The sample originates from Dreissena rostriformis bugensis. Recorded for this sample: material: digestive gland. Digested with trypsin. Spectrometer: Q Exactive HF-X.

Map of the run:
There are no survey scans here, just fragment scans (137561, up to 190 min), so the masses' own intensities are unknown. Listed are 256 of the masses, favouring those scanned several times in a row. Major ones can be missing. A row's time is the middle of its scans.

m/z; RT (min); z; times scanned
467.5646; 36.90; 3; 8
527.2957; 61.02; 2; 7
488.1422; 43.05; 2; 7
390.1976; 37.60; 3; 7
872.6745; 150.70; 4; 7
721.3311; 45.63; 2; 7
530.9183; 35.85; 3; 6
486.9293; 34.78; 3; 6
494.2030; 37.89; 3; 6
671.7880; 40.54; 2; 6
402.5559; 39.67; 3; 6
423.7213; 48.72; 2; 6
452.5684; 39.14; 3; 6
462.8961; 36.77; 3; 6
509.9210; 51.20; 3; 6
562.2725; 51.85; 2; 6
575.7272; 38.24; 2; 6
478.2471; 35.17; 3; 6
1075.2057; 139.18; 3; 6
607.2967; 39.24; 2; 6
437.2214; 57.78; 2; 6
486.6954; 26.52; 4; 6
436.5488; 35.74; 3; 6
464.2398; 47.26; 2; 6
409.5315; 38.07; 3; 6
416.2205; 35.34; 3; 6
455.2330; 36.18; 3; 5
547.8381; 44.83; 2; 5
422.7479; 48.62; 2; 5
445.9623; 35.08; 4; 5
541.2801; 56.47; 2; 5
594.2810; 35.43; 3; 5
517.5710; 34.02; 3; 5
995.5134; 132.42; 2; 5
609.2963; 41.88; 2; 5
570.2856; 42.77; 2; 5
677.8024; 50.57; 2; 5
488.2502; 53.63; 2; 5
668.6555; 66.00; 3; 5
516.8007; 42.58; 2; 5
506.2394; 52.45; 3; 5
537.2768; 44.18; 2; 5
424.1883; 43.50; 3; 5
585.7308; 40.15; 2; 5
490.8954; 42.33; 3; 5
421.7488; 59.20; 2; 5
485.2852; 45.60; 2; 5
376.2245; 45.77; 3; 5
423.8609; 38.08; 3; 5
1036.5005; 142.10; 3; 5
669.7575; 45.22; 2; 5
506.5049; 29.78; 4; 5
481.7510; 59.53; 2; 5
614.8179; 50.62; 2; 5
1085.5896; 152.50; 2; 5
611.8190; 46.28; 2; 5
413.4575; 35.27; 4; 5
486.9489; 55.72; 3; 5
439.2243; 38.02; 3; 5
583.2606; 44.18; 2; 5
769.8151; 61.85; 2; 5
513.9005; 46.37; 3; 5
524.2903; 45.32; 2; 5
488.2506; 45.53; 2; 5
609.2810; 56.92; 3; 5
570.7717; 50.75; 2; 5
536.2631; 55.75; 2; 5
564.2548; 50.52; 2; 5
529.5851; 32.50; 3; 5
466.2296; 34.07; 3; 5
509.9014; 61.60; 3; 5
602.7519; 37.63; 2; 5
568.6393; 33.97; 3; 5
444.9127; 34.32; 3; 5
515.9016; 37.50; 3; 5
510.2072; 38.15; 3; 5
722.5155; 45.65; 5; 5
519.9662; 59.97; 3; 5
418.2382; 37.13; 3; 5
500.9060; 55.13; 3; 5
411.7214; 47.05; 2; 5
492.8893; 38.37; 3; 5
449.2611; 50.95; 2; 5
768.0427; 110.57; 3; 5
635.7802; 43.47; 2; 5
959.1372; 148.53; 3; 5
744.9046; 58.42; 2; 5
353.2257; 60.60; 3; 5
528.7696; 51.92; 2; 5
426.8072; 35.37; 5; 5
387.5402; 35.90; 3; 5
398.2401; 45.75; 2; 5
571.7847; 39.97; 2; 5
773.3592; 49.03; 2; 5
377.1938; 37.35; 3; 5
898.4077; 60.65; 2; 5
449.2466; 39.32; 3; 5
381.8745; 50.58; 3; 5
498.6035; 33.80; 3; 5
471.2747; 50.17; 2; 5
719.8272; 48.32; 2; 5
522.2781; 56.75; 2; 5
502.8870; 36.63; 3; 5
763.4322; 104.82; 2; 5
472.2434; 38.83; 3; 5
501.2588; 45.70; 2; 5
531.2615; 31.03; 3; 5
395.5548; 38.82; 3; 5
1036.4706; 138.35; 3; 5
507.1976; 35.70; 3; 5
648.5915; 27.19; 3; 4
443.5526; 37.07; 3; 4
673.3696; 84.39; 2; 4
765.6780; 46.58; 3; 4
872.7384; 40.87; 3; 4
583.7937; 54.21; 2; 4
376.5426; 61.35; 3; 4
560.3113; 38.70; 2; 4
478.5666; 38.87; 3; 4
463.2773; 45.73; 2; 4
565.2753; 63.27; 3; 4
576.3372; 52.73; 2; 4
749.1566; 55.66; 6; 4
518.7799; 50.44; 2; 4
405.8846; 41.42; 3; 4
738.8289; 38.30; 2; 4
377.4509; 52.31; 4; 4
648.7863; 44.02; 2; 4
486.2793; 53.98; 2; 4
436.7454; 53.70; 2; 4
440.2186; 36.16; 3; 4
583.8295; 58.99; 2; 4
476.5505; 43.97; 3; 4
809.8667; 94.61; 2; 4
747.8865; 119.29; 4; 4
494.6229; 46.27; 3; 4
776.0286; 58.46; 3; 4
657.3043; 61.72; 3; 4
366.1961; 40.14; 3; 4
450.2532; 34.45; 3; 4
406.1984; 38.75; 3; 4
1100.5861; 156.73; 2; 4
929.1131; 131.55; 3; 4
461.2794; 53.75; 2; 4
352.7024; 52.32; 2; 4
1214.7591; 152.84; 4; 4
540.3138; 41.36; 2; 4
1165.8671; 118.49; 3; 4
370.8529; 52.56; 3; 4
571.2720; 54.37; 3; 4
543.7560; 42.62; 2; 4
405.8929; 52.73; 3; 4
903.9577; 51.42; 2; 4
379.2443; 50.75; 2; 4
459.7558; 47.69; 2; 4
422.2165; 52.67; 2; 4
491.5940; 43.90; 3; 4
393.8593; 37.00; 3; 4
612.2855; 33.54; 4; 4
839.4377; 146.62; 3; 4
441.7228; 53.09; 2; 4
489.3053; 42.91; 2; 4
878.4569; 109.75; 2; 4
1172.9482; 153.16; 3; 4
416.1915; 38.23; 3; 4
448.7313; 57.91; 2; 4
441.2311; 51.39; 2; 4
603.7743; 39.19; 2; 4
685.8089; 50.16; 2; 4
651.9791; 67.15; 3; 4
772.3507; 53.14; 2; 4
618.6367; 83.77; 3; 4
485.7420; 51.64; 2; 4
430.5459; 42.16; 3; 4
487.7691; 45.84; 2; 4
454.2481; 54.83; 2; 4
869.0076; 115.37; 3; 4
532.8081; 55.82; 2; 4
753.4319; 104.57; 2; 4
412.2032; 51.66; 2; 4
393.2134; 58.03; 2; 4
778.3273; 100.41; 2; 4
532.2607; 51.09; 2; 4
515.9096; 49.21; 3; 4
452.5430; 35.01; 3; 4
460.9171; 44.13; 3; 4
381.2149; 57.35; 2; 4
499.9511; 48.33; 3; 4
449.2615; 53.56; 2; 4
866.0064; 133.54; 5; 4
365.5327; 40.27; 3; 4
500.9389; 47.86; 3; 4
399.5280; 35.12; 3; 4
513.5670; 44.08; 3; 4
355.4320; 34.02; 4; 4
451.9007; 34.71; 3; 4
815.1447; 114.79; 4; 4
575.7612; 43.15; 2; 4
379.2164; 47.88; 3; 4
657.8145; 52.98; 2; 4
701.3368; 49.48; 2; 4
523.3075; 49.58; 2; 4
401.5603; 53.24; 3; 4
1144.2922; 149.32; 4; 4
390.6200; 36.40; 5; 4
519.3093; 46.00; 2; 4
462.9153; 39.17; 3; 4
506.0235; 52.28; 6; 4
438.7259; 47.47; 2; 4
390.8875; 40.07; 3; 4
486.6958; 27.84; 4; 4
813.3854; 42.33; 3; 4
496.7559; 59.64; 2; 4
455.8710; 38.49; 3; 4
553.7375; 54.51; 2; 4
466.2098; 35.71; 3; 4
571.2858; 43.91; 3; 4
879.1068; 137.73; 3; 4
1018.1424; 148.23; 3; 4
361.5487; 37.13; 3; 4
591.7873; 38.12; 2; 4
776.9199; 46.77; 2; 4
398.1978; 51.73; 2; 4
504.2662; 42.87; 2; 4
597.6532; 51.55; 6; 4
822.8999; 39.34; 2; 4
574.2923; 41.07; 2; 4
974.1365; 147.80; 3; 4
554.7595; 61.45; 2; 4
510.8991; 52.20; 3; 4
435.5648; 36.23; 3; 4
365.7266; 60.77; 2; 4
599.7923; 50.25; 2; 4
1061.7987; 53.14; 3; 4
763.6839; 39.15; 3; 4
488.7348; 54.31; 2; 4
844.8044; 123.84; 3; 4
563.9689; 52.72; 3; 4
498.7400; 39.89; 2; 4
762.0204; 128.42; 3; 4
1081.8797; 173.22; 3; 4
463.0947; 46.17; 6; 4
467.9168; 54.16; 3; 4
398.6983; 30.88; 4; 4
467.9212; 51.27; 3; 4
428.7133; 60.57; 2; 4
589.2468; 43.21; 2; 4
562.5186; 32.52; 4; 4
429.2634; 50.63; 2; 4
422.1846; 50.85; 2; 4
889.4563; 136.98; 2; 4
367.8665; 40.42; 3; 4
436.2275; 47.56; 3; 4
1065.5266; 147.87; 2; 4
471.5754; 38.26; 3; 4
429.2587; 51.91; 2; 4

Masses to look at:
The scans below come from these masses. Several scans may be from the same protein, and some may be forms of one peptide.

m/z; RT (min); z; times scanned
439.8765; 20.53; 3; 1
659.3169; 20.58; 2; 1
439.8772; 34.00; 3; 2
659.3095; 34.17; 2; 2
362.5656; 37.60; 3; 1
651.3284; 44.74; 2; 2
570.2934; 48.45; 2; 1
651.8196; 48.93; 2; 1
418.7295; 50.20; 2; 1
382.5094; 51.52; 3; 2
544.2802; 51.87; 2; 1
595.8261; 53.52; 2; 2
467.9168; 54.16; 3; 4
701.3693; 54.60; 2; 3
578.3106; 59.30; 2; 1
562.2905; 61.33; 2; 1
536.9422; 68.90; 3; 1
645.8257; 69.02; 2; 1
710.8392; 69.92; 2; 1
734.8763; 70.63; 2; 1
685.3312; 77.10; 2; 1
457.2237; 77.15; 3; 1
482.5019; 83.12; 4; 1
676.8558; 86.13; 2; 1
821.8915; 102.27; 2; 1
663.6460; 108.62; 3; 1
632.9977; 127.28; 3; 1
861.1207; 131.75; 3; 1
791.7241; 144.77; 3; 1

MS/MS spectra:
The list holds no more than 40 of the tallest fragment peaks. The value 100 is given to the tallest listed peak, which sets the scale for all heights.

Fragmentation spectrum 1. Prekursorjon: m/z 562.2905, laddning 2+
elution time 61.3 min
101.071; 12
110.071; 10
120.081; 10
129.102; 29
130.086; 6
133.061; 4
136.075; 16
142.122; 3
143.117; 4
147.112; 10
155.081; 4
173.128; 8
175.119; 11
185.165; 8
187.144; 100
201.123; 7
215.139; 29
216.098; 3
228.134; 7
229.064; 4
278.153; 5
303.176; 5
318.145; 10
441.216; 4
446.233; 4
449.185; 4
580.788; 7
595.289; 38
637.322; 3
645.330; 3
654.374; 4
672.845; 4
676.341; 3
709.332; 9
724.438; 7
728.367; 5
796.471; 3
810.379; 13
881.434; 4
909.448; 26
Candidate sequences: {"TIVTNPGYMK": 0.90}
Protein: Phosphatidylinositol transfer protein N-terminal domain-containing protein (DPMN_100123, A0A9D4LGS8, Dreissena polymorpha)
Ion assignments: y1-H2O (129.102) | y1-NH3 (130.086) | imm(Y) (136.075) | y1 (147.112) | int PG (155.081) | int VT-CO (173.128) | a2 (187.144) | int VT (201.123) | b2 (215.139) | int TN (216.098) | y2 (278.153) | int PGY (318.145) | y3 (441.216) | int PGYM (449.185) | y5 (595.289) | y6 (709.332) | y7 (810.379) | y8 (909.448)

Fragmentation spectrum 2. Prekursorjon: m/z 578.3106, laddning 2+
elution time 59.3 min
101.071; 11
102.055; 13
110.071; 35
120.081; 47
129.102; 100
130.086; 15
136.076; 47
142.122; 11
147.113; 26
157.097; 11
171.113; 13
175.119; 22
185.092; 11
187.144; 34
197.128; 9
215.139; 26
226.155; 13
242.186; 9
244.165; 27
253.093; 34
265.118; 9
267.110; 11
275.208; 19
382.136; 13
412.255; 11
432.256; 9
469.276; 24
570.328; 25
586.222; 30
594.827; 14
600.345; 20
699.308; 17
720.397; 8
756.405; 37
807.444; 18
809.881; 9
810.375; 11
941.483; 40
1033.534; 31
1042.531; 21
Candidate sequences: {"ITGQWTGPAPK": 0.99}
Protein: Uncharacterized protein (DPMN_191677, A0A9D4BD58, Dreissena polymorpha)
Ion assignments: imm(Q) (101.071) | y1-H2O (129.102) | y1-NH3 (130.086) | y1 (147.113) | a2 (187.144) | b2-H2O (197.128) | b2 (215.139) | y2-H2O (226.155) | y2 (244.165) | y4 (412.255) | y5 (469.276) | y6 (570.328) | y7 (756.405) | y9 (941.483) | y10 (1042.531)

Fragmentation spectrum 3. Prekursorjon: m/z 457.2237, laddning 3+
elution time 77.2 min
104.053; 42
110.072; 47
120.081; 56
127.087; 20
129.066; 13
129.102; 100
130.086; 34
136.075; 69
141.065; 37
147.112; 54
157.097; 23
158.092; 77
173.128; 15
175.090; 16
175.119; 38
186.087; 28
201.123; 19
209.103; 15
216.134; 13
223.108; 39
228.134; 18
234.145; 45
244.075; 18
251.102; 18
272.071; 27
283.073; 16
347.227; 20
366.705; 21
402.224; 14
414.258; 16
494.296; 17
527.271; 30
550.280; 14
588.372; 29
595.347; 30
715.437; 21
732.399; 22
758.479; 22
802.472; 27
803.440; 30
Candidate sequences: {"NAMSYAHTFLSK": 0.99}
Protein: Actin-modulator (DPMN_118095, A0A9D4JQT0, Dreissena polymorpha)
Ion assignments: imm(M) (104.053) | imm(H) (110.072) | imm(F) (120.081) | y1-H2O (129.102) | y1-NH3 (130.086) | imm(Y) (136.075) | y1 (147.112) | a2 (158.092) | int LS-CO (173.128) | b2 (186.087) | int LS (201.123) | int AH (209.103) | y2-H2O (216.134) | int SY-CO (223.108) | y2 (234.145) | int SY (251.102) | y3 (347.227) | y6²⁺ (366.705) | y7²⁺ (402.224) | y4 (494.296) | y9²⁺ (527.271) | y5 (595.347) | y6 (732.399) | y7 (803.440)

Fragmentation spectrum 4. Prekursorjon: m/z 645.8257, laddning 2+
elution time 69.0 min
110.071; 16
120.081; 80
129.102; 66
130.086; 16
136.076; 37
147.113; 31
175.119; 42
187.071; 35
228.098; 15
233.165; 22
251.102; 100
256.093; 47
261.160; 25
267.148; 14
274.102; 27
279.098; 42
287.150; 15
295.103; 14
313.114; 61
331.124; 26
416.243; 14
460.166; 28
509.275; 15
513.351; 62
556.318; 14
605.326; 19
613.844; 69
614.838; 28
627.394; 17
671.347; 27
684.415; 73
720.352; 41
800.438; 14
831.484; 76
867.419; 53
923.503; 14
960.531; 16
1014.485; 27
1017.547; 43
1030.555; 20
Candidate sequences: {"(ac)-GSSGEFGNPLRK": 0.99}
Protein: Rab6 (DPMN_135767, A0A9D4JC08, Dreissena polymorpha)
Ion assignments: imm(F) (120.081) | y1-H2O (129.102) | y1-NH3 (130.086) | y1 (147.113) | b2 (187.071) | b3-H2O (256.093) | b3 (274.102) | b4-H2O (313.114) | b4 (331.124) | y7²⁺ (416.243) | b5 (460.166) | y9²⁺ (509.275) | y4 (513.351) | y5 (627.394) | y6 (684.415) | y7 (831.484) | y8 (960.531) | y9 (1017.547)

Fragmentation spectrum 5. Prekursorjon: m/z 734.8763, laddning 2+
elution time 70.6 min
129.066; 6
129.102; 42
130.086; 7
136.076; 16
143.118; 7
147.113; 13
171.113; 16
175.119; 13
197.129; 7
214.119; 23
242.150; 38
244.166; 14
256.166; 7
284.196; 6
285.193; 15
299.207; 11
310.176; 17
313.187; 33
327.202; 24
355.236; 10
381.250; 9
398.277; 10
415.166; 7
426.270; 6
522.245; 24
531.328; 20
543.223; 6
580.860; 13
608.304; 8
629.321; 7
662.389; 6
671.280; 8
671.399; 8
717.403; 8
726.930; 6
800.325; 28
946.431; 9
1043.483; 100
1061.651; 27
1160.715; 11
Candidate sequences: {"VAAALPGMEQQEPK": 0.99}
Protein: Rab6 (DPMN_135767, A0A9D4JC08, Dreissena polymorpha)
Ion assignments: y1-H2O (129.102) | y1-NH3 (130.086) | a2 (143.118) | y1 (147.113) | b2 (171.113) | int AAA (214.119) | b3 (242.150) | y2 (244.166) | int AAL (256.166) | a4 (285.193) | b4 (313.187) | int AAAL (327.202) | a5 (398.277) | int PGME (415.166) | b5 (426.270) | y9²⁺ (522.245) | int PGMEQ (543.223) | y5 (629.321) | int PGMEQQ (671.280) | y8 (946.431) | y9 (1043.483)

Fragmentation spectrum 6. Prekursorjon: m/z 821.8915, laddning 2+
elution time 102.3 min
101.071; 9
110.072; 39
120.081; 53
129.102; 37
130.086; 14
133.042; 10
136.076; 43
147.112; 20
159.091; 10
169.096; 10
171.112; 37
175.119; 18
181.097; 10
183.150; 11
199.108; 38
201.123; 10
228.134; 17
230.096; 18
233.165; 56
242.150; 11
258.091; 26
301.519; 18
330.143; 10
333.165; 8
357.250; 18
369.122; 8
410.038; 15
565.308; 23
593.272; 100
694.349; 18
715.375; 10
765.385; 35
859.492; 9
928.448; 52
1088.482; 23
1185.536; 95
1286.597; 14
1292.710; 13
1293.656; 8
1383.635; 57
Candidate sequences: none found

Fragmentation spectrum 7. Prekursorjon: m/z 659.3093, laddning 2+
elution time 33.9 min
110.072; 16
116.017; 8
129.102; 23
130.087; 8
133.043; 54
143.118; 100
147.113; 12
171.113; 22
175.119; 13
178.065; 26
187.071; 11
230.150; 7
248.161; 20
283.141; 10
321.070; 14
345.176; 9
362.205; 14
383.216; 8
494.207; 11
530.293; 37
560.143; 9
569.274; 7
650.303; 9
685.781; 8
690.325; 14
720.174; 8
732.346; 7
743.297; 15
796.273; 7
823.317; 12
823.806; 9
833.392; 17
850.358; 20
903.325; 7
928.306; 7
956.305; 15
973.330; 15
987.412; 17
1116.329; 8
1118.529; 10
Candidate sequences: {"QAGEVTYADAHR": 0.90}
Protein: RRM domain-containing protein (DPMN_094412, A0A9D4R3I4, Dreissena polymorpha)
Ion assignments: imm(H) (110.072) | y1 (175.119) | y3 (383.216) | y5 (569.274) | precursor-H2O²⁺ (650.303) | y6 (732.346) | y7 (833.392) | y10 (1118.529)

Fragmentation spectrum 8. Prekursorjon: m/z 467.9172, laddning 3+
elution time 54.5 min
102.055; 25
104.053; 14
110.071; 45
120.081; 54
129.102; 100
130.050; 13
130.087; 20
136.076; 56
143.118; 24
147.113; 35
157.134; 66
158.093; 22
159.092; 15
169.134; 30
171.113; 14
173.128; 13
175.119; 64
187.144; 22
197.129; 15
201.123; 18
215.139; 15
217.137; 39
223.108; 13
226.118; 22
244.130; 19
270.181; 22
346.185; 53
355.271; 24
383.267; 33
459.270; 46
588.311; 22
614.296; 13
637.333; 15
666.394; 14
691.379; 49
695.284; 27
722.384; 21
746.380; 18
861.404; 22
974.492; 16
Candidate sequences: {"AIDKLDGTEINGR": 0.99}
Protein: RRM domain-containing protein (DPMN_094412, A0A9D4R3I4, Dreissena polymorpha)
Ion assignments: imm(E) (102.055) | a2 (157.134) | y1-NH3 (158.093) | y1 (175.119) | y3 (346.185) | y4 (459.270) | y5 (588.311) | y7 (746.380) | y8 (861.404) | y9 (974.492)

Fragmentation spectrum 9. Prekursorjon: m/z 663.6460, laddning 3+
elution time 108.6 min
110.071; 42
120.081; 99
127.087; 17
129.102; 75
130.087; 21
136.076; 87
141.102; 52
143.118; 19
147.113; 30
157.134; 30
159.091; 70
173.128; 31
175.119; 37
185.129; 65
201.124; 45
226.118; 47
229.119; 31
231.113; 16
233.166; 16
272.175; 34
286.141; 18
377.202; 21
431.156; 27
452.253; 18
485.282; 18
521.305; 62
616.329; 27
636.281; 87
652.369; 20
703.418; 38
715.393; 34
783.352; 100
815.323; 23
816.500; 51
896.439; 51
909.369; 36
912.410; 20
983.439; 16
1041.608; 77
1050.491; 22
Candidate sequences: {"YDWKDSNLALFGSDTEK": 0.90}
Protein: Actin-modulator (DPMN_118095, A0A9D4JQT0, Dreissena polymorpha)
Ion assignments: imm(F) (120.081) | y1-H2O (129.102) | y1-NH3 (130.087) | imm(Y) (136.076) | y1 (147.113) | imm(W) (159.091) | y3 (377.202) | y6 (636.281) | y7 (783.352) | y8 (896.439) | b7 (909.369)

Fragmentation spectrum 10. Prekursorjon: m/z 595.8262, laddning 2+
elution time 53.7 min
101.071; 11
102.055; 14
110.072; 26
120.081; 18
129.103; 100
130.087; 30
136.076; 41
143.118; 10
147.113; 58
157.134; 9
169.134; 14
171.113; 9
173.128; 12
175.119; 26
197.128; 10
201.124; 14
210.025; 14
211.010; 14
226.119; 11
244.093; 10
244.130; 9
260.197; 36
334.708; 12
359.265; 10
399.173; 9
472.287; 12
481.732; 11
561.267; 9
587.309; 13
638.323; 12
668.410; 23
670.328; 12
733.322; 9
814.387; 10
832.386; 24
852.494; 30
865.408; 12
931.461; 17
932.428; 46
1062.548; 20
Candidate sequences: {"KDQMTEVVLK": 0.99}
Protein: Rab6 (DPMN_135767, A0A9D4JC08, Dreissena polymorpha)
Ion assignments: imm(Q) (101.071) | imm(E) (102.055) | y1-H2O (129.103) | y1-NH3 (130.087) | y1 (147.113) | b2-H2O (226.119) | b2 (244.130) | y2 (260.197) | y3 (359.265) | precursor-NH3²⁺ (587.309) | b6 (733.322) | b7-H2O (814.387) | b7 (832.386) | b8 (931.461) | y9 (1062.548)

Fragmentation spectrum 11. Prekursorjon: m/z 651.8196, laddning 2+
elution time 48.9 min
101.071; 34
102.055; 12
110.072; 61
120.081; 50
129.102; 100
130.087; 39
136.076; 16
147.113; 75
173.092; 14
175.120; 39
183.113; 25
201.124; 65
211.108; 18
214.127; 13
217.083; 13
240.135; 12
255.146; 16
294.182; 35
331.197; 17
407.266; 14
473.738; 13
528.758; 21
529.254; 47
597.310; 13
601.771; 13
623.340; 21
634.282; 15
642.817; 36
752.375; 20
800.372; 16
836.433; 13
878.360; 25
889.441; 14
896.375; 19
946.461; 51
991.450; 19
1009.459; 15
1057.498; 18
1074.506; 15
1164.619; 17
Candidate sequences: {"EVQGHESQ(deam)LFK": 0.98}
Protein: Actin-modulator (DPMN_118095, A0A9D4JQT0, Dreissena polymorpha)
Ion assignments: imm(Q) (101.071) | a1 (102.055) | imm(H) (110.072) | imm(F) (120.081) | y1-H2O (129.102) | y1-NH3 (130.087) | y1 (147.113) | a2 (201.124) | b2-H2O (211.108) | int ES (217.083) | y2 (294.182) | y3 (407.266) | y8²⁺ (473.738) | y9-H2O²⁺ (528.758) | y9-NH3²⁺ (529.254) | y5 (623.340) | precursor-H2O²⁺ (642.817) | y6 (752.375) | b8-H2O (878.360) | y7 (889.441) | b8 (896.375) | y8 (946.461) | b9-H2O (991.450) | b9 (1009.459) | y9-NH3 (1057.498)

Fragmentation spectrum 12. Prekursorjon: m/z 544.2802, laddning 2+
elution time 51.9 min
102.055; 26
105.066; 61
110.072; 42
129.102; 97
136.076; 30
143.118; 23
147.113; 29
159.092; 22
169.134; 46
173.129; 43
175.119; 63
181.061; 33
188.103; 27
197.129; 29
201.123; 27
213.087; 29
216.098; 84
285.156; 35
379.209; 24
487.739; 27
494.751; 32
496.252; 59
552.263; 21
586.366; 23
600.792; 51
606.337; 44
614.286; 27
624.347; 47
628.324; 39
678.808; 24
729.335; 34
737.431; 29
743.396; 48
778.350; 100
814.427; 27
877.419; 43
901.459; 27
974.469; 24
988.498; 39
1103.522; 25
Candidate sequences: {"IPVSC(cam)VAEGR": 0.80}
Protein: Actin-modulator (DPMN_118095, A0A9D4JQT0, Dreissena polymorpha), if the peptide is right
Ion assignments: imm(E) (102.055) | y1 (175.119) | y9²⁺ (487.739) | y7 (778.350) | y8 (877.419) | y9 (974.469)

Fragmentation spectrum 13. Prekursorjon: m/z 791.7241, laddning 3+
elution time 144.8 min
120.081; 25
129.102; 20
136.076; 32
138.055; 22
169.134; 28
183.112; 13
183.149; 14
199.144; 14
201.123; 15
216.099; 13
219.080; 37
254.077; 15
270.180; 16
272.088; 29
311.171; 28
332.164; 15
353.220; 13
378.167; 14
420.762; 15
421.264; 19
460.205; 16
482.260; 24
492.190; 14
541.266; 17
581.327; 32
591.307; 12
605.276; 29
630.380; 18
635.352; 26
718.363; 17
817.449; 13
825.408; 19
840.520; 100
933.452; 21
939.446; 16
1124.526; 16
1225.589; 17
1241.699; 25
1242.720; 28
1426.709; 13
Candidate sequences: {"DSSVAVVVYDITNANSFQQTSK": 0.90}
Protein: Rab6 (DPMN_135767, A0A9D4JC08, Dreissena polymorpha)
Ion assignments: imm(F) (120.081) | y1-H2O (129.102) | imm(Y) (136.076) | int VAV (270.180) | b3-H2O (272.088) | int VYD (378.167) | b5 (460.205) | b6-H2O (541.266) | y5 (591.307) | y7 (825.408) | y8 (939.446) | y10 (1124.526) | y11 (1225.589)

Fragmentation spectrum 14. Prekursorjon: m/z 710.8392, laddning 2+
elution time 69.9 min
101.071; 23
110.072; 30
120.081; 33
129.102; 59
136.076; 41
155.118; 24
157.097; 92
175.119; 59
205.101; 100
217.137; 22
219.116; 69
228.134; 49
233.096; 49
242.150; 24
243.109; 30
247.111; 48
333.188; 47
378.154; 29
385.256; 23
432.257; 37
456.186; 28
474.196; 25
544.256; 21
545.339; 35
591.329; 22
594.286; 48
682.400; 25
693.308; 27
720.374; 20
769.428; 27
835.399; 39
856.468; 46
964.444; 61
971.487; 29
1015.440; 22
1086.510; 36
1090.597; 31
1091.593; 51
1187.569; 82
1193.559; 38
Candidate sequences: {"LNTQEDEMTALR": 0.99}
Protein: Uncharacterized protein (DPMN_179460, A0A9D4EH73, Dreissena polymorpha)
Ion assignments: imm(Q) (101.071) | y1 (175.119) | b2 (228.134) | y5 (591.329) | y6 (720.374) | y7 (835.399) | y8 (964.444) | y10 (1193.559)

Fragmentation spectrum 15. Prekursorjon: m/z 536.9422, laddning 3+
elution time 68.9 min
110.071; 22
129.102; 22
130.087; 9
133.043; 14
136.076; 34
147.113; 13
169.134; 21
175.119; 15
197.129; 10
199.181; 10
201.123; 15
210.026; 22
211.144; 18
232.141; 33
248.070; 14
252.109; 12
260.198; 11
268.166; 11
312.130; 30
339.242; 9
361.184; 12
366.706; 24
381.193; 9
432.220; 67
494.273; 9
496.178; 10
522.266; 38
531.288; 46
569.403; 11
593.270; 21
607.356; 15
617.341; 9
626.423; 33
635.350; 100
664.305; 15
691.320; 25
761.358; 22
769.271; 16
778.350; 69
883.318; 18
Candidate sequences: {"SSHPLIPVSC(cam)VAEGR": 0.99}
Protein: Actin-modulator (DPMN_118095, A0A9D4JQT0, Dreissena polymorpha)
Ion assignments: imm(H) (110.071) | imm(C(cam)) (133.043) | int PV-CO (169.134) | y1 (175.119) | int PV (197.129) | int PL (211.144) | y2 (232.141) | int SC(cam) (248.070) | b3 (312.130) | y3 (361.184) | b7²⁺ (366.706) | y4 (432.220) | a5 (494.273) | b5 (522.266) | y5 (531.288) | a6 (607.356) | b6-H2O (617.341) | b6 (635.350) | y6 (691.320) | y7 (778.350)

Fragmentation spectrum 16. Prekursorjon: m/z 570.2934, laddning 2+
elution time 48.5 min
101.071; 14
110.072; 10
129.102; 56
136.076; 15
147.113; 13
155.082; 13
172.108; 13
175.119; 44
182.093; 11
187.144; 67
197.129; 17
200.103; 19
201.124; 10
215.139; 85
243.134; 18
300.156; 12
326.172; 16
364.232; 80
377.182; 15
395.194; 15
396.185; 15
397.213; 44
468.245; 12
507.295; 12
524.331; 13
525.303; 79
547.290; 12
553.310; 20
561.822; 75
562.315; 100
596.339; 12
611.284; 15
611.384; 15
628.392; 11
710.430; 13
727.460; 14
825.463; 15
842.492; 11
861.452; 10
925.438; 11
Compared with scan 1, the neutral mass is about 16.01 Da heavier. Recurring here: that scan's b2 and y1. Shifted by that mass: that scan's y5 to 611.284, y8 to 925.438.
Candidate sequences: {"TIVTNPGYM(ox)K": 0.90}
Protein: Phosphatidylinositol transfer protein N-terminal domain-containing protein (DPMN_100123, A0A9D4LGS8, Dreissena polymorpha)
Ion assignments: y1-H2O (129.102) | imm(Y) (136.076) | y1 (147.113) | a2 (187.144) | b2-H2O (197.129) | b2 (215.139) | y5-CH4SO (547.290) | y5 (611.284) | y8-CH4SO (861.452) | y8 (925.438)

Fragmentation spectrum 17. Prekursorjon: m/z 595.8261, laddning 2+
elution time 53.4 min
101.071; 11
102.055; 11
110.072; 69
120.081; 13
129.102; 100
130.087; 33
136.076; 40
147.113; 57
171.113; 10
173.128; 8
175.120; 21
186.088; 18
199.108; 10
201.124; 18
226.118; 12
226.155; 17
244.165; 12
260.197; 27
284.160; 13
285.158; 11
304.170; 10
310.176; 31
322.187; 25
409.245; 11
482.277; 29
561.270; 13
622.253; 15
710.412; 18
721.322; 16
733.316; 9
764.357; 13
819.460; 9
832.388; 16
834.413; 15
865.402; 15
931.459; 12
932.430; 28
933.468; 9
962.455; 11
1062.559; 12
The same precursor as scan 10 and at about the same time. The peaks in common include that scan's b6, b7, b8, y1, y2 and y9.
Candidate sequences: {"KDQMTEVVLK": 0.99}
Protein: Rab6 (DPMN_135767, A0A9D4JC08, Dreissena polymorpha)
Ion assignments: imm(Q) (101.071) | imm(E) (102.055) | y1-H2O (129.102) | y1-NH3 (130.087) | y1 (147.113) | b2-H2O (226.118) | y2 (260.197) | b6 (733.316) | y7 (819.460) | b7 (832.388) | b8 (931.459) | y9 (1062.559)

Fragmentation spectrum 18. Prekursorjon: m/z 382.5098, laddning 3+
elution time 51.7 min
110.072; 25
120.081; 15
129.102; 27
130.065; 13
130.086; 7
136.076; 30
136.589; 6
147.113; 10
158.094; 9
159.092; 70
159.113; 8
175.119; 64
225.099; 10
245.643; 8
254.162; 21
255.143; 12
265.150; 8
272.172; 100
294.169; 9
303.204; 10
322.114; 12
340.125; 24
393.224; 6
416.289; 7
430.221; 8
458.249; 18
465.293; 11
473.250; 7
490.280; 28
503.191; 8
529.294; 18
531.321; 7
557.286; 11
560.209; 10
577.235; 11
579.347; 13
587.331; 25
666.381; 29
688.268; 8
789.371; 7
Candidate sequences: unidentified

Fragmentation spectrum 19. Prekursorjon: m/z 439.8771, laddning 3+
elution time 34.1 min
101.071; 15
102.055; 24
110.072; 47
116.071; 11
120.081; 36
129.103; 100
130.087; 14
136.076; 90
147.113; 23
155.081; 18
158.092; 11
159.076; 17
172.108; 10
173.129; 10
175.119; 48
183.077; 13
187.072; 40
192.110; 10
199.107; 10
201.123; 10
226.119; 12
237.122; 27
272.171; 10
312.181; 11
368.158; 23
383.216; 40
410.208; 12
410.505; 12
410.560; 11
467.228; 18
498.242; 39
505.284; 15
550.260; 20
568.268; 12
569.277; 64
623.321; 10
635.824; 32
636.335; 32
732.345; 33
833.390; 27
The same neutral mass as scan 7, at another charge and at about the same time. Recurring here: scan 7's y1, y3, y5, y6 and y7.
Candidate sequences: {"QAGEVTYADAHR": 0.99}
Protein: RRM domain-containing protein (DPMN_094412, A0A9D4R3I4, Dreissena polymorpha)
Ion assignments: a1 (101.071) | imm(E) (102.055) | imm(H) (110.072) | imm(Y) (136.076) | y1-NH3 (158.092) | int GE-CO (159.076) | a2 (172.108) | int VT-CO (173.129) | y1 (175.119) | b2-NH3 (183.077) | int GE (187.072) | y3²⁺ (192.110) | int VT (201.123) | y2 (312.181) | b4-H2O (368.158) | y3 (383.216) | b5-H2O (467.228) | y4 (498.242) | b6-H2O (568.268) | y5 (569.277) | y6 (732.345) | y7 (833.390)

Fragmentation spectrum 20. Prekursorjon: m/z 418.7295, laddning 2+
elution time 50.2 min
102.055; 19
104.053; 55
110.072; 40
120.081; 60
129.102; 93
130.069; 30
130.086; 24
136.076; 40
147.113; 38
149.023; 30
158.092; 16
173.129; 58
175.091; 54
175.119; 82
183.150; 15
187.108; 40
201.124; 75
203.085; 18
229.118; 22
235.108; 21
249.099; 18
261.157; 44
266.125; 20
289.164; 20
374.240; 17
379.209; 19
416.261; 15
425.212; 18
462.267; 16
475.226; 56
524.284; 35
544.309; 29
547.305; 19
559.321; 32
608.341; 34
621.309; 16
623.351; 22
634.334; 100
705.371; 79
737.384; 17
Candidate sequences: {"VESFINK": 0.99}
Protein: Phosphatidylinositol transfer protein N-terminal domain-containing protein (DPMN_100123, A0A9D4LGS8, Dreissena polymorpha)
Ion assignments: imm(E) (102.055) | imm(F) (120.081) | y1-H2O (129.102) | y1-NH3 (130.086) | y1 (147.113) | a2 (201.124) | b2 (229.118) | y2 (261.157) | y3 (374.240) | y5 (608.341) | y6 (737.384)
Apparently also in the isolation window: MASMQLR, charge 2, m/z 418.71; its peaks: y1 (175.119) | b2 (203.085) | y3 (416.261) | y4 (547.305) | y5 (634.334) | y6 (705.371)

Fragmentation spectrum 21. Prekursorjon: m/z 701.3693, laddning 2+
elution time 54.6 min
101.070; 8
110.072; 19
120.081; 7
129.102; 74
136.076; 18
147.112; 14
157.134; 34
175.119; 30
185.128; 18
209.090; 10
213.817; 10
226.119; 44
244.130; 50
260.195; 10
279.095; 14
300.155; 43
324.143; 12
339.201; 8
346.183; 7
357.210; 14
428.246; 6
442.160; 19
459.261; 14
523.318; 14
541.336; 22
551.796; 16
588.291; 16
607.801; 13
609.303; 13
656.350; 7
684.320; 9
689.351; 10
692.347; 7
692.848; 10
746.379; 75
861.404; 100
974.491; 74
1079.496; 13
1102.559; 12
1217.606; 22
Same neutral mass as scan 8, at another charge and at about the same time. Shared peaks include that scan's y1, y3, y4, y7, y8 and y9.
Candidate sequences: {"AIDKLDGTEINGR": 0.99}
Protein: RRM domain-containing protein (DPMN_094412, A0A9D4R3I4, Dreissena polymorpha)
Ion assignments: a2 (157.134) | y1 (175.119) | b2 (185.128) | int DK (244.130) | b3 (300.155) | y3 (346.183) | int IDK (357.210) | b4 (428.246) | y4 (459.261) | b5-H2O (523.318) | b5 (541.336) | y10²⁺ (551.796) | y11²⁺ (609.303) | b6 (656.350) | y6 (689.351) | precursor-NH3²⁺ (692.848) | y7 (746.379) | y8 (861.404) | y9 (974.491) | y11 (1217.606)

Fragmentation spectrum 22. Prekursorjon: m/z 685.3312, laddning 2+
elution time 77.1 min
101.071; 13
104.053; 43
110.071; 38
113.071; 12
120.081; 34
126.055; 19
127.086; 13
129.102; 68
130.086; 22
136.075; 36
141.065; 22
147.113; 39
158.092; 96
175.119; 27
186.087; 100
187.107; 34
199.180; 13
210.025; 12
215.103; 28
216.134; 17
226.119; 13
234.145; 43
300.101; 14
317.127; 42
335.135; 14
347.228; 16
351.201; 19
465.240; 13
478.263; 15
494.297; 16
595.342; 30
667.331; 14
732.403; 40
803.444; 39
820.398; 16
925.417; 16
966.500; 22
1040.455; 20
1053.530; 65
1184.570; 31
The same neutral mass as scan 3, in a different charge state and at about the same time. Shared peaks include scan 3's b2, y1, y2, y3, y4, y5, y6 and y7.
Candidate sequences: {"NAMSYAHTFLSK": 0.99}
Protein: Actin-modulator (DPMN_118095, A0A9D4JQT0, Dreissena polymorpha)
Ion assignments: imm(M) (104.053) | imm(H) (110.071) | imm(F) (120.081) | y1-H2O (129.102) | y1-NH3 (130.086) | imm(Y) (136.075) | y1 (147.113) | a2 (158.092) | b2 (186.087) | y2-H2O (216.134) | y2 (234.145) | b3-NH3 (300.101) | b3 (317.127) | y3 (347.228) | y4 (494.297) | y5 (595.342) | y6 (732.403) | y7 (803.444) | y8 (966.500) | y9 (1053.530) | y10 (1184.570)

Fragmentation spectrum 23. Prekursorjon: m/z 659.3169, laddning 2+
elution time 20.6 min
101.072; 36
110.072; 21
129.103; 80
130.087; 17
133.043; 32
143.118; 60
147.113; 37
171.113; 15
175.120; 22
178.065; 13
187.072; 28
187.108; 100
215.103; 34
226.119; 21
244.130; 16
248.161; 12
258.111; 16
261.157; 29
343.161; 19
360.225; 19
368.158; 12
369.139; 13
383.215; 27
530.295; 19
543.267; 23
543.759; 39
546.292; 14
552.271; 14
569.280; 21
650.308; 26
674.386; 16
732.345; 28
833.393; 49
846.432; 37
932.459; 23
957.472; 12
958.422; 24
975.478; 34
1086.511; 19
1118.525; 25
The same neutral mass as scan 19, in a different charge state, but 14 min earlier. Shared peaks include scan 19's y1, y3, y5, y6 and y7.
Candidate sequences: {"QAGEVTYADAHR": 0.90}
Protein: RRM domain-containing protein (DPMN_094412, A0A9D4R3I4, Dreissena polymorpha)
Ion assignments: a1 (101.072) | imm(H) (110.072) | y1 (175.120) | int AGE (258.111) | b4-H2O (368.158) | b4-NH3 (369.139) | y3 (383.215) | y5 (569.280) | precursor-H2O²⁺ (650.308) | y6 (732.345) | y7 (833.393) | y8 (932.459) | y10 (1118.525)

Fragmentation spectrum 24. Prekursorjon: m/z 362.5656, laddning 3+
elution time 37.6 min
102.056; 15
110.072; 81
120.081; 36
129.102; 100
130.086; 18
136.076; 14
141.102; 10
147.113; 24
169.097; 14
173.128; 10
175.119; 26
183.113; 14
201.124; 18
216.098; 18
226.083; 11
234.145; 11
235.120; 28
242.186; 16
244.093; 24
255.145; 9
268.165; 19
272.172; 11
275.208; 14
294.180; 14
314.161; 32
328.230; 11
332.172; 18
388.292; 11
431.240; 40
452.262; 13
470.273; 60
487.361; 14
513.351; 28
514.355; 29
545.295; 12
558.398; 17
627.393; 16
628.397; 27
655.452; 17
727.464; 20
Candidate sequences: {"HPPVPAVLKK": 0.99}
Protein: Uncharacterized protein (DPMN_014481, A0A9D4S4L3, Dreissena polymorpha)
Ion assignments: imm(H) (110.072) | y1-H2O (129.102) | y1-NH3 (130.086) | y1 (147.113) | b2 (235.120) | int VPA (268.165) | y2 (275.208) | int PPV (294.180) | b3-H2O (314.161) | y6²⁺ (328.230) | b3 (332.172) | y3 (388.292) | b4 (431.240) | y4 (487.361) | y5 (558.398) | y6 (655.452)

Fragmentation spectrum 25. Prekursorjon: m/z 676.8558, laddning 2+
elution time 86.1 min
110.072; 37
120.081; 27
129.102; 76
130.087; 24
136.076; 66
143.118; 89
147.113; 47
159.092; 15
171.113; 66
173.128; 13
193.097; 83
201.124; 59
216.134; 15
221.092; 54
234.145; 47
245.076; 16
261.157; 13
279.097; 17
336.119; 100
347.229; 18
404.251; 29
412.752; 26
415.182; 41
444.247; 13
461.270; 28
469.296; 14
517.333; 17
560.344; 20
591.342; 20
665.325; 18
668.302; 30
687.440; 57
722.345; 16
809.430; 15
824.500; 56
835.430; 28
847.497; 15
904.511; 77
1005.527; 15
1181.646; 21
Candidate sequences: {"GYDIGSTVVNTVK": 0.99}
Protein: Uncharacterized protein (DPMN_014481, A0A9D4S4L3, Dreissena polymorpha)
Ion assignments: y1-H2O (129.102) | y1-NH3 (130.087) | imm(Y) (136.076) | y1 (147.113) | a2 (193.097) | b2 (221.092) | b3 (336.119) | y3 (347.229) | y4-NH3 (444.247) | y4 (461.270) | y5 (560.344) | y8 (847.497) | y9 (904.511)

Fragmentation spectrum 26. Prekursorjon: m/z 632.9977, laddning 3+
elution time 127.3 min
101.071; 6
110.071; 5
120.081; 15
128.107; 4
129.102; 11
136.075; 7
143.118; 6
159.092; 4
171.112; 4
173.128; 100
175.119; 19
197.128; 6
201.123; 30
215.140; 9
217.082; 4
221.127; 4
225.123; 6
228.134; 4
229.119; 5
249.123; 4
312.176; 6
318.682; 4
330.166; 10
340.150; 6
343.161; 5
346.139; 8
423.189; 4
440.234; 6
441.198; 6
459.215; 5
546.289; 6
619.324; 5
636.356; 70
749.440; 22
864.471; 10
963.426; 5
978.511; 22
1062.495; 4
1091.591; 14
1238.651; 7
Candidate sequences: unidentified

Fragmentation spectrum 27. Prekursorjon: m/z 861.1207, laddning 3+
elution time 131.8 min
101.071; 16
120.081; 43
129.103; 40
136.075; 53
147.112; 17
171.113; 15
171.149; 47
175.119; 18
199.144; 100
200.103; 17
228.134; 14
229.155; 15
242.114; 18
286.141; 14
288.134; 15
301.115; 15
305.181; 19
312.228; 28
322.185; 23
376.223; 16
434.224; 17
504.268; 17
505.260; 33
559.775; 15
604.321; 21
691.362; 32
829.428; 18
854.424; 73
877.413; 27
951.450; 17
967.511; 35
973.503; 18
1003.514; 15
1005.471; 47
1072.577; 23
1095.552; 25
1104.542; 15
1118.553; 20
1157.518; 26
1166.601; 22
Candidate sequences: {"VVLPMKVEEYQVAQLYSVAEASK": 0.99}
Protein: Phosphatidylinositol transfer protein N-terminal domain-containing protein (DPMN_100123, A0A9D4LGS8, Dreissena polymorpha)
Ion assignments: imm(Q) (101.071) | y1-H2O (129.103) | imm(Y) (136.075) | y1 (147.112) | int VA (171.113) | a2 (171.149) | b2 (199.144) | int AQ (200.103) | int QV (228.134) | y3 (305.181) | b3 (312.228) | y4 (434.224) | y5 (505.260) | y6 (604.321) | y7 (691.362) | y8 (854.424) | y9 (967.511) | y11 (1166.601)

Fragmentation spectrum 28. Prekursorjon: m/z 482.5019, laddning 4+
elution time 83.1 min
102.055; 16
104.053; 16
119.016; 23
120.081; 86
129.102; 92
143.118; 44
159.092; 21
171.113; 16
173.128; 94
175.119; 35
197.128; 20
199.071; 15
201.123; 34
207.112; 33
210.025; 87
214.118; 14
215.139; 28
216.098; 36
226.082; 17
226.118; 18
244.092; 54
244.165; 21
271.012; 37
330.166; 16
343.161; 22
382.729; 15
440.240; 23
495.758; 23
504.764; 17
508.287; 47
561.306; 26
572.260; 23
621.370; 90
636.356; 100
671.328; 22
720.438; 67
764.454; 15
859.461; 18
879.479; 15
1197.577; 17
Candidate sequences: none found

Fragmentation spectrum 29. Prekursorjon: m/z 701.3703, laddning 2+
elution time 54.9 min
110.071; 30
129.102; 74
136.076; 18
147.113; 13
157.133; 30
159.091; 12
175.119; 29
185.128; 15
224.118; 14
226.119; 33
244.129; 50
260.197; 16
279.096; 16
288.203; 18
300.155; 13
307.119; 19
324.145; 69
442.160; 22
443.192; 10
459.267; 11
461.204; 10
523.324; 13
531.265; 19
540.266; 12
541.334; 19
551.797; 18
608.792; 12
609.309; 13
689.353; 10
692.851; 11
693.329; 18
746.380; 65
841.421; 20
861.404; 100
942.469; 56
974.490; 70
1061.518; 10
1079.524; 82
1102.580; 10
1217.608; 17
The same precursor as scan 21 and at about the same time. Shared peaks include that scan's y4, y6, y7, y8, y9, y10²⁺, y11 and y11²⁺.
Candidate sequences: {"AIDKLDGTEINGR": 0.99}
Protein: RRM domain-containing protein (DPMN_094412, A0A9D4R3I4, Dreissena polymorpha)
Ion assignments: a2 (157.133) | y1 (175.119) | b2 (185.128) | int DK (244.129) | b3 (300.155) | y4 (459.267) | b5-H2O (523.324) | b5 (541.334) | y10²⁺ (551.797) | y11²⁺ (609.309) | y6 (689.353) | precursor-NH3²⁺ (692.851) | y7 (746.380) | y8 (861.404) | y9 (974.490) | y10 (1102.580) | y11 (1217.608)

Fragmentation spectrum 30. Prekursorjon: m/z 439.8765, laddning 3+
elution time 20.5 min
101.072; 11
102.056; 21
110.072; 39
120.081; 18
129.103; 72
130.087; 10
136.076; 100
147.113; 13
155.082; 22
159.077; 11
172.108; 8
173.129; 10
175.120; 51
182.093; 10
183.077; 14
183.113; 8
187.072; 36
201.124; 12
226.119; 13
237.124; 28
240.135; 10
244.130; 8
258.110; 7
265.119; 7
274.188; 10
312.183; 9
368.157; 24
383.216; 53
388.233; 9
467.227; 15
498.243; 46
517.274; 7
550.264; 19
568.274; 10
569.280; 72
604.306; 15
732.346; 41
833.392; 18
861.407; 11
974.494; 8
Same precursor as scan 19, but 14 min earlier. Shared peaks include that scan's y1, y2, y3, y4, y5, y6 and y7.
Candidate sequences: {"QAGEVTYADAHR": 0.99}
Protein: RRM domain-containing protein (DPMN_094412, A0A9D4R3I4, Dreissena polymorpha)
Ion assignments: a1 (101.072) | imm(E) (102.056) | imm(H) (110.072) | imm(Y) (136.076) | int GE-CO (159.077) | a2 (172.108) | int VT-CO (173.129) | y1 (175.120) | b2-H2O (182.093) | b2-NH3 (183.077) | int VT-H2O (183.113) | int GE (187.072) | int VT (201.124) | int TY-CO (237.124) | int AGE (258.110) | int TY (265.119) | y2 (312.183) | b4-H2O (368.157) | y3 (383.216) | b5-H2O (467.227) | y4 (498.243) | b6-H2O (568.274) | y5 (569.280) | y6 (732.346) | y7 (833.392)
Apparently also in the isolation window: VDKLEQSENVR, charge 3, m/z 439.56; its peaks: y2 (274.188) | y3 (388.233) | y4 (517.274) | y5 (604.306) | y7 (861.407) | y8 (974.494)

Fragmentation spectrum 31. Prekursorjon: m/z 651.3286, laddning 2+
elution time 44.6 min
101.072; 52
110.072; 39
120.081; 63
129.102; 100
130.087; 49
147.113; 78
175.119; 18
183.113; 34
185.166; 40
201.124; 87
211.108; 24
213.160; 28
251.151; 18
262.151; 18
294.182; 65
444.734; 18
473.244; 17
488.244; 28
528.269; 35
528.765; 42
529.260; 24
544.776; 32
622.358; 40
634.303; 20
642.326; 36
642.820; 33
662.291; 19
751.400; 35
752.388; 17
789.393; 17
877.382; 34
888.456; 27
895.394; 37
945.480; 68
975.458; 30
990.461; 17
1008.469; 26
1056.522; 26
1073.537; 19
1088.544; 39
Relative to scan 11, the neutral mass is about 0.98 Da lighter. Recurring here: scan 11's y1 and y2. Moved by the same mass: scan 11's b8 to 895.394, b9 to 1008.469, y5 to 622.358, y6 to 751.400, y7 to 888.456.
Candidate sequences: {"EVQGHESQLFK": 0.99}
Protein: Actin-modulator (DPMN_118095, A0A9D4JQT0, Dreissena polymorpha)
Ion assignments: imm(Q) (101.072) | imm(H) (110.072) | imm(F) (120.081) | y1-H2O (129.102) | y1-NH3 (130.087) | y1 (147.113) | a2 (201.124) | b2-H2O (211.108) | y2 (294.182) | y7²⁺ (444.734) | y8²⁺ (473.244) | y9-H2O²⁺ (528.269) | y9-NH3²⁺ (528.765) | y5 (622.358) | precursor-H2O²⁺ (642.326) | precursor-NH3²⁺ (642.820) | b6-H2O (662.291) | y6 (751.400) | b8-H2O (877.382) | y7 (888.456) | b8 (895.394) | y8 (945.480) | b9-H2O (990.461) | b9 (1008.469) | y9-NH3 (1056.522) | y9 (1073.537)

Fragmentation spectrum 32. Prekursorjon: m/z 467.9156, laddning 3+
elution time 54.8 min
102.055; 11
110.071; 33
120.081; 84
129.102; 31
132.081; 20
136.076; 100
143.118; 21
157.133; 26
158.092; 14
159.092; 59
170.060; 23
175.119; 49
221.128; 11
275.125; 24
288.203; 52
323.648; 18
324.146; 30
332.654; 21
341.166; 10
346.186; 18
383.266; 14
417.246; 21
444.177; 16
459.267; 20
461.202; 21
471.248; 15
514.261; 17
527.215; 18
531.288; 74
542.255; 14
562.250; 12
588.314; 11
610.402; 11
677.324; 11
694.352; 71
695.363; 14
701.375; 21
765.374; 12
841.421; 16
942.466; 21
The same neutral mass as scan 21, in a different charge state and at about the same time. Recurring here: scan 21's y1, y3 and y4.
Candidate sequences: {"AIDKLDGTEINGR": 0.90}
Protein: RRM domain-containing protein (DPMN_094412, A0A9D4R3I4, Dreissena polymorpha)
Ion assignments: imm(E) (102.055) | a2 (157.133) | y1-NH3 (158.092) | y1 (175.119) | y3 (346.186) | y4 (459.267) | y5 (588.314) | b7-H2O (695.363) | precursor²⁺ (701.375)

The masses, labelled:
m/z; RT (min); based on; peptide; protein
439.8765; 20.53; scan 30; QAGEVTYADAHR; RRM domain-containing protein (A0A9D4R3I4)
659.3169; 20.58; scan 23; QAGEVTYADAHR; RRM domain-containing protein (A0A9D4R3I4)
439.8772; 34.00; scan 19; QAGEVTYADAHR; RRM domain-containing protein (A0A9D4R3I4)
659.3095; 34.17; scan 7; QAGEVTYADAHR; RRM domain-containing protein (A0A9D4R3I4)
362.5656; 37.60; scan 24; HPPVPAVLKK; Uncharacterized protein (A0A9D4S4L3)
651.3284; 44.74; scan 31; EVQGHESQLFK; Actin-modulator (A0A9D4JQT0)
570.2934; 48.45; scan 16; TIVTNPGYM(ox)K; Phosphatidylinositol transfer protein N-terminal domain-containing protein (A0A9D4LGS8)
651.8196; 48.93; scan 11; EVQGHESQ(deam)LFK; Actin-modulator (A0A9D4JQT0)
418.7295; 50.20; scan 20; VESFINK; Phosphatidylinositol transfer protein N-terminal domain-containing protein (A0A9D4LGS8)
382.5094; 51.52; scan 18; no label; -
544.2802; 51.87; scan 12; IPVSC(cam)VAEGR (uncertain); Actin-modulator (A0A9D4JQT0), if the peptide is right
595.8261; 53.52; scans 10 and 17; KDQMTEVVLK; Rab6 (A0A9D4JC08)
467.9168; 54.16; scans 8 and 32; AIDKLDGTEINGR; RRM domain-containing protein (A0A9D4R3I4)
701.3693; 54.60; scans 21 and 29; AIDKLDGTEINGR; RRM domain-containing protein (A0A9D4R3I4)
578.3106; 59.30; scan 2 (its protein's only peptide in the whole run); ITGQWTGPAPK; Uncharacterized protein (A0A9D4BD58) (rests on one peptide)
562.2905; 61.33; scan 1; TIVTNPGYMK; Phosphatidylinositol transfer protein N-terminal domain-containing protein (A0A9D4LGS8)
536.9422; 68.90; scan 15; SSHPLIPVSC(cam)VAEGR; Actin-modulator (A0A9D4JQT0)
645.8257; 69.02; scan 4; (ac)-GSSGEFGNPLRK; Rab6 (A0A9D4JC08)
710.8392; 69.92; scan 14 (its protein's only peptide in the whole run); LNTQEDEMTALR; Uncharacterized protein (A0A9D4EH73) (rests on one peptide)
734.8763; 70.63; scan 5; VAAALPGMEQQEPK; Rab6 (A0A9D4JC08)
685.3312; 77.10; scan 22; NAMSYAHTFLSK; Actin-modulator (A0A9D4JQT0)
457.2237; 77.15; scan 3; NAMSYAHTFLSK; Actin-modulator (A0A9D4JQT0)
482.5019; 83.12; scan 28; no label; -
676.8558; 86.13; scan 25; GYDIGSTVVNTVK; Uncharacterized protein (A0A9D4S4L3)
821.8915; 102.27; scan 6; no label; -
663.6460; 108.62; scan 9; YDWKDSNLALFGSDTEK; Actin-modulator (A0A9D4JQT0)
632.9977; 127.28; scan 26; no label; -
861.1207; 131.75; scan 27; VVLPMKVEEYQVAQLYSVAEASK; Phosphatidylinositol transfer protein N-terminal domain-containing protein (A0A9D4LGS8)
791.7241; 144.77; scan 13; DSSVAVVVYDITNANSFQQTSK; Rab6 (A0A9D4JC08)

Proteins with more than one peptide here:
- Scans 1, 16, 20 and 27: 3 peptides of Phosphatidylinositol transfer protein N-terminal domain-containing protein (DPMN_100123, A0A9D4LGS8, Dreissena polymorpha). These scans cover residues 10-32, 117-126 and 226-232 of its 287 residues.
- Scans 3, 9, 11, 15, 22 and 31: 4 peptides of Actin-modulator (DPMN_118095, A0A9D4JQT0, Dreissena polymorpha). These scans cover residues 10-26, 129-139 and 329-355 of its 367 residues. Scan 12 may belong here too.
- Scans 4, 5, 10, 13 and 17: 4 peptides of Rab6 (DPMN_135767, A0A9D4JC08, Dreissena polymorpha). These scans cover residues 2-13, 85-106 and 170-193 of its 208 residues.
- Scans 7, 8, 19, 21, 23, 29, 30 and 32: 2 peptides of RRM domain-containing protein (DPMN_094412, A0A9D4R3I4, Dreissena polymorpha). These scans cover residues 131-142 and 161-173 of its 296 residues.
- Scans 24 and 25: 2 peptides of Uncharacterized protein (DPMN_014481, A0A9D4S4L3, Dreissena polymorpha). These scans cover residues 99-121 of its 127 residues.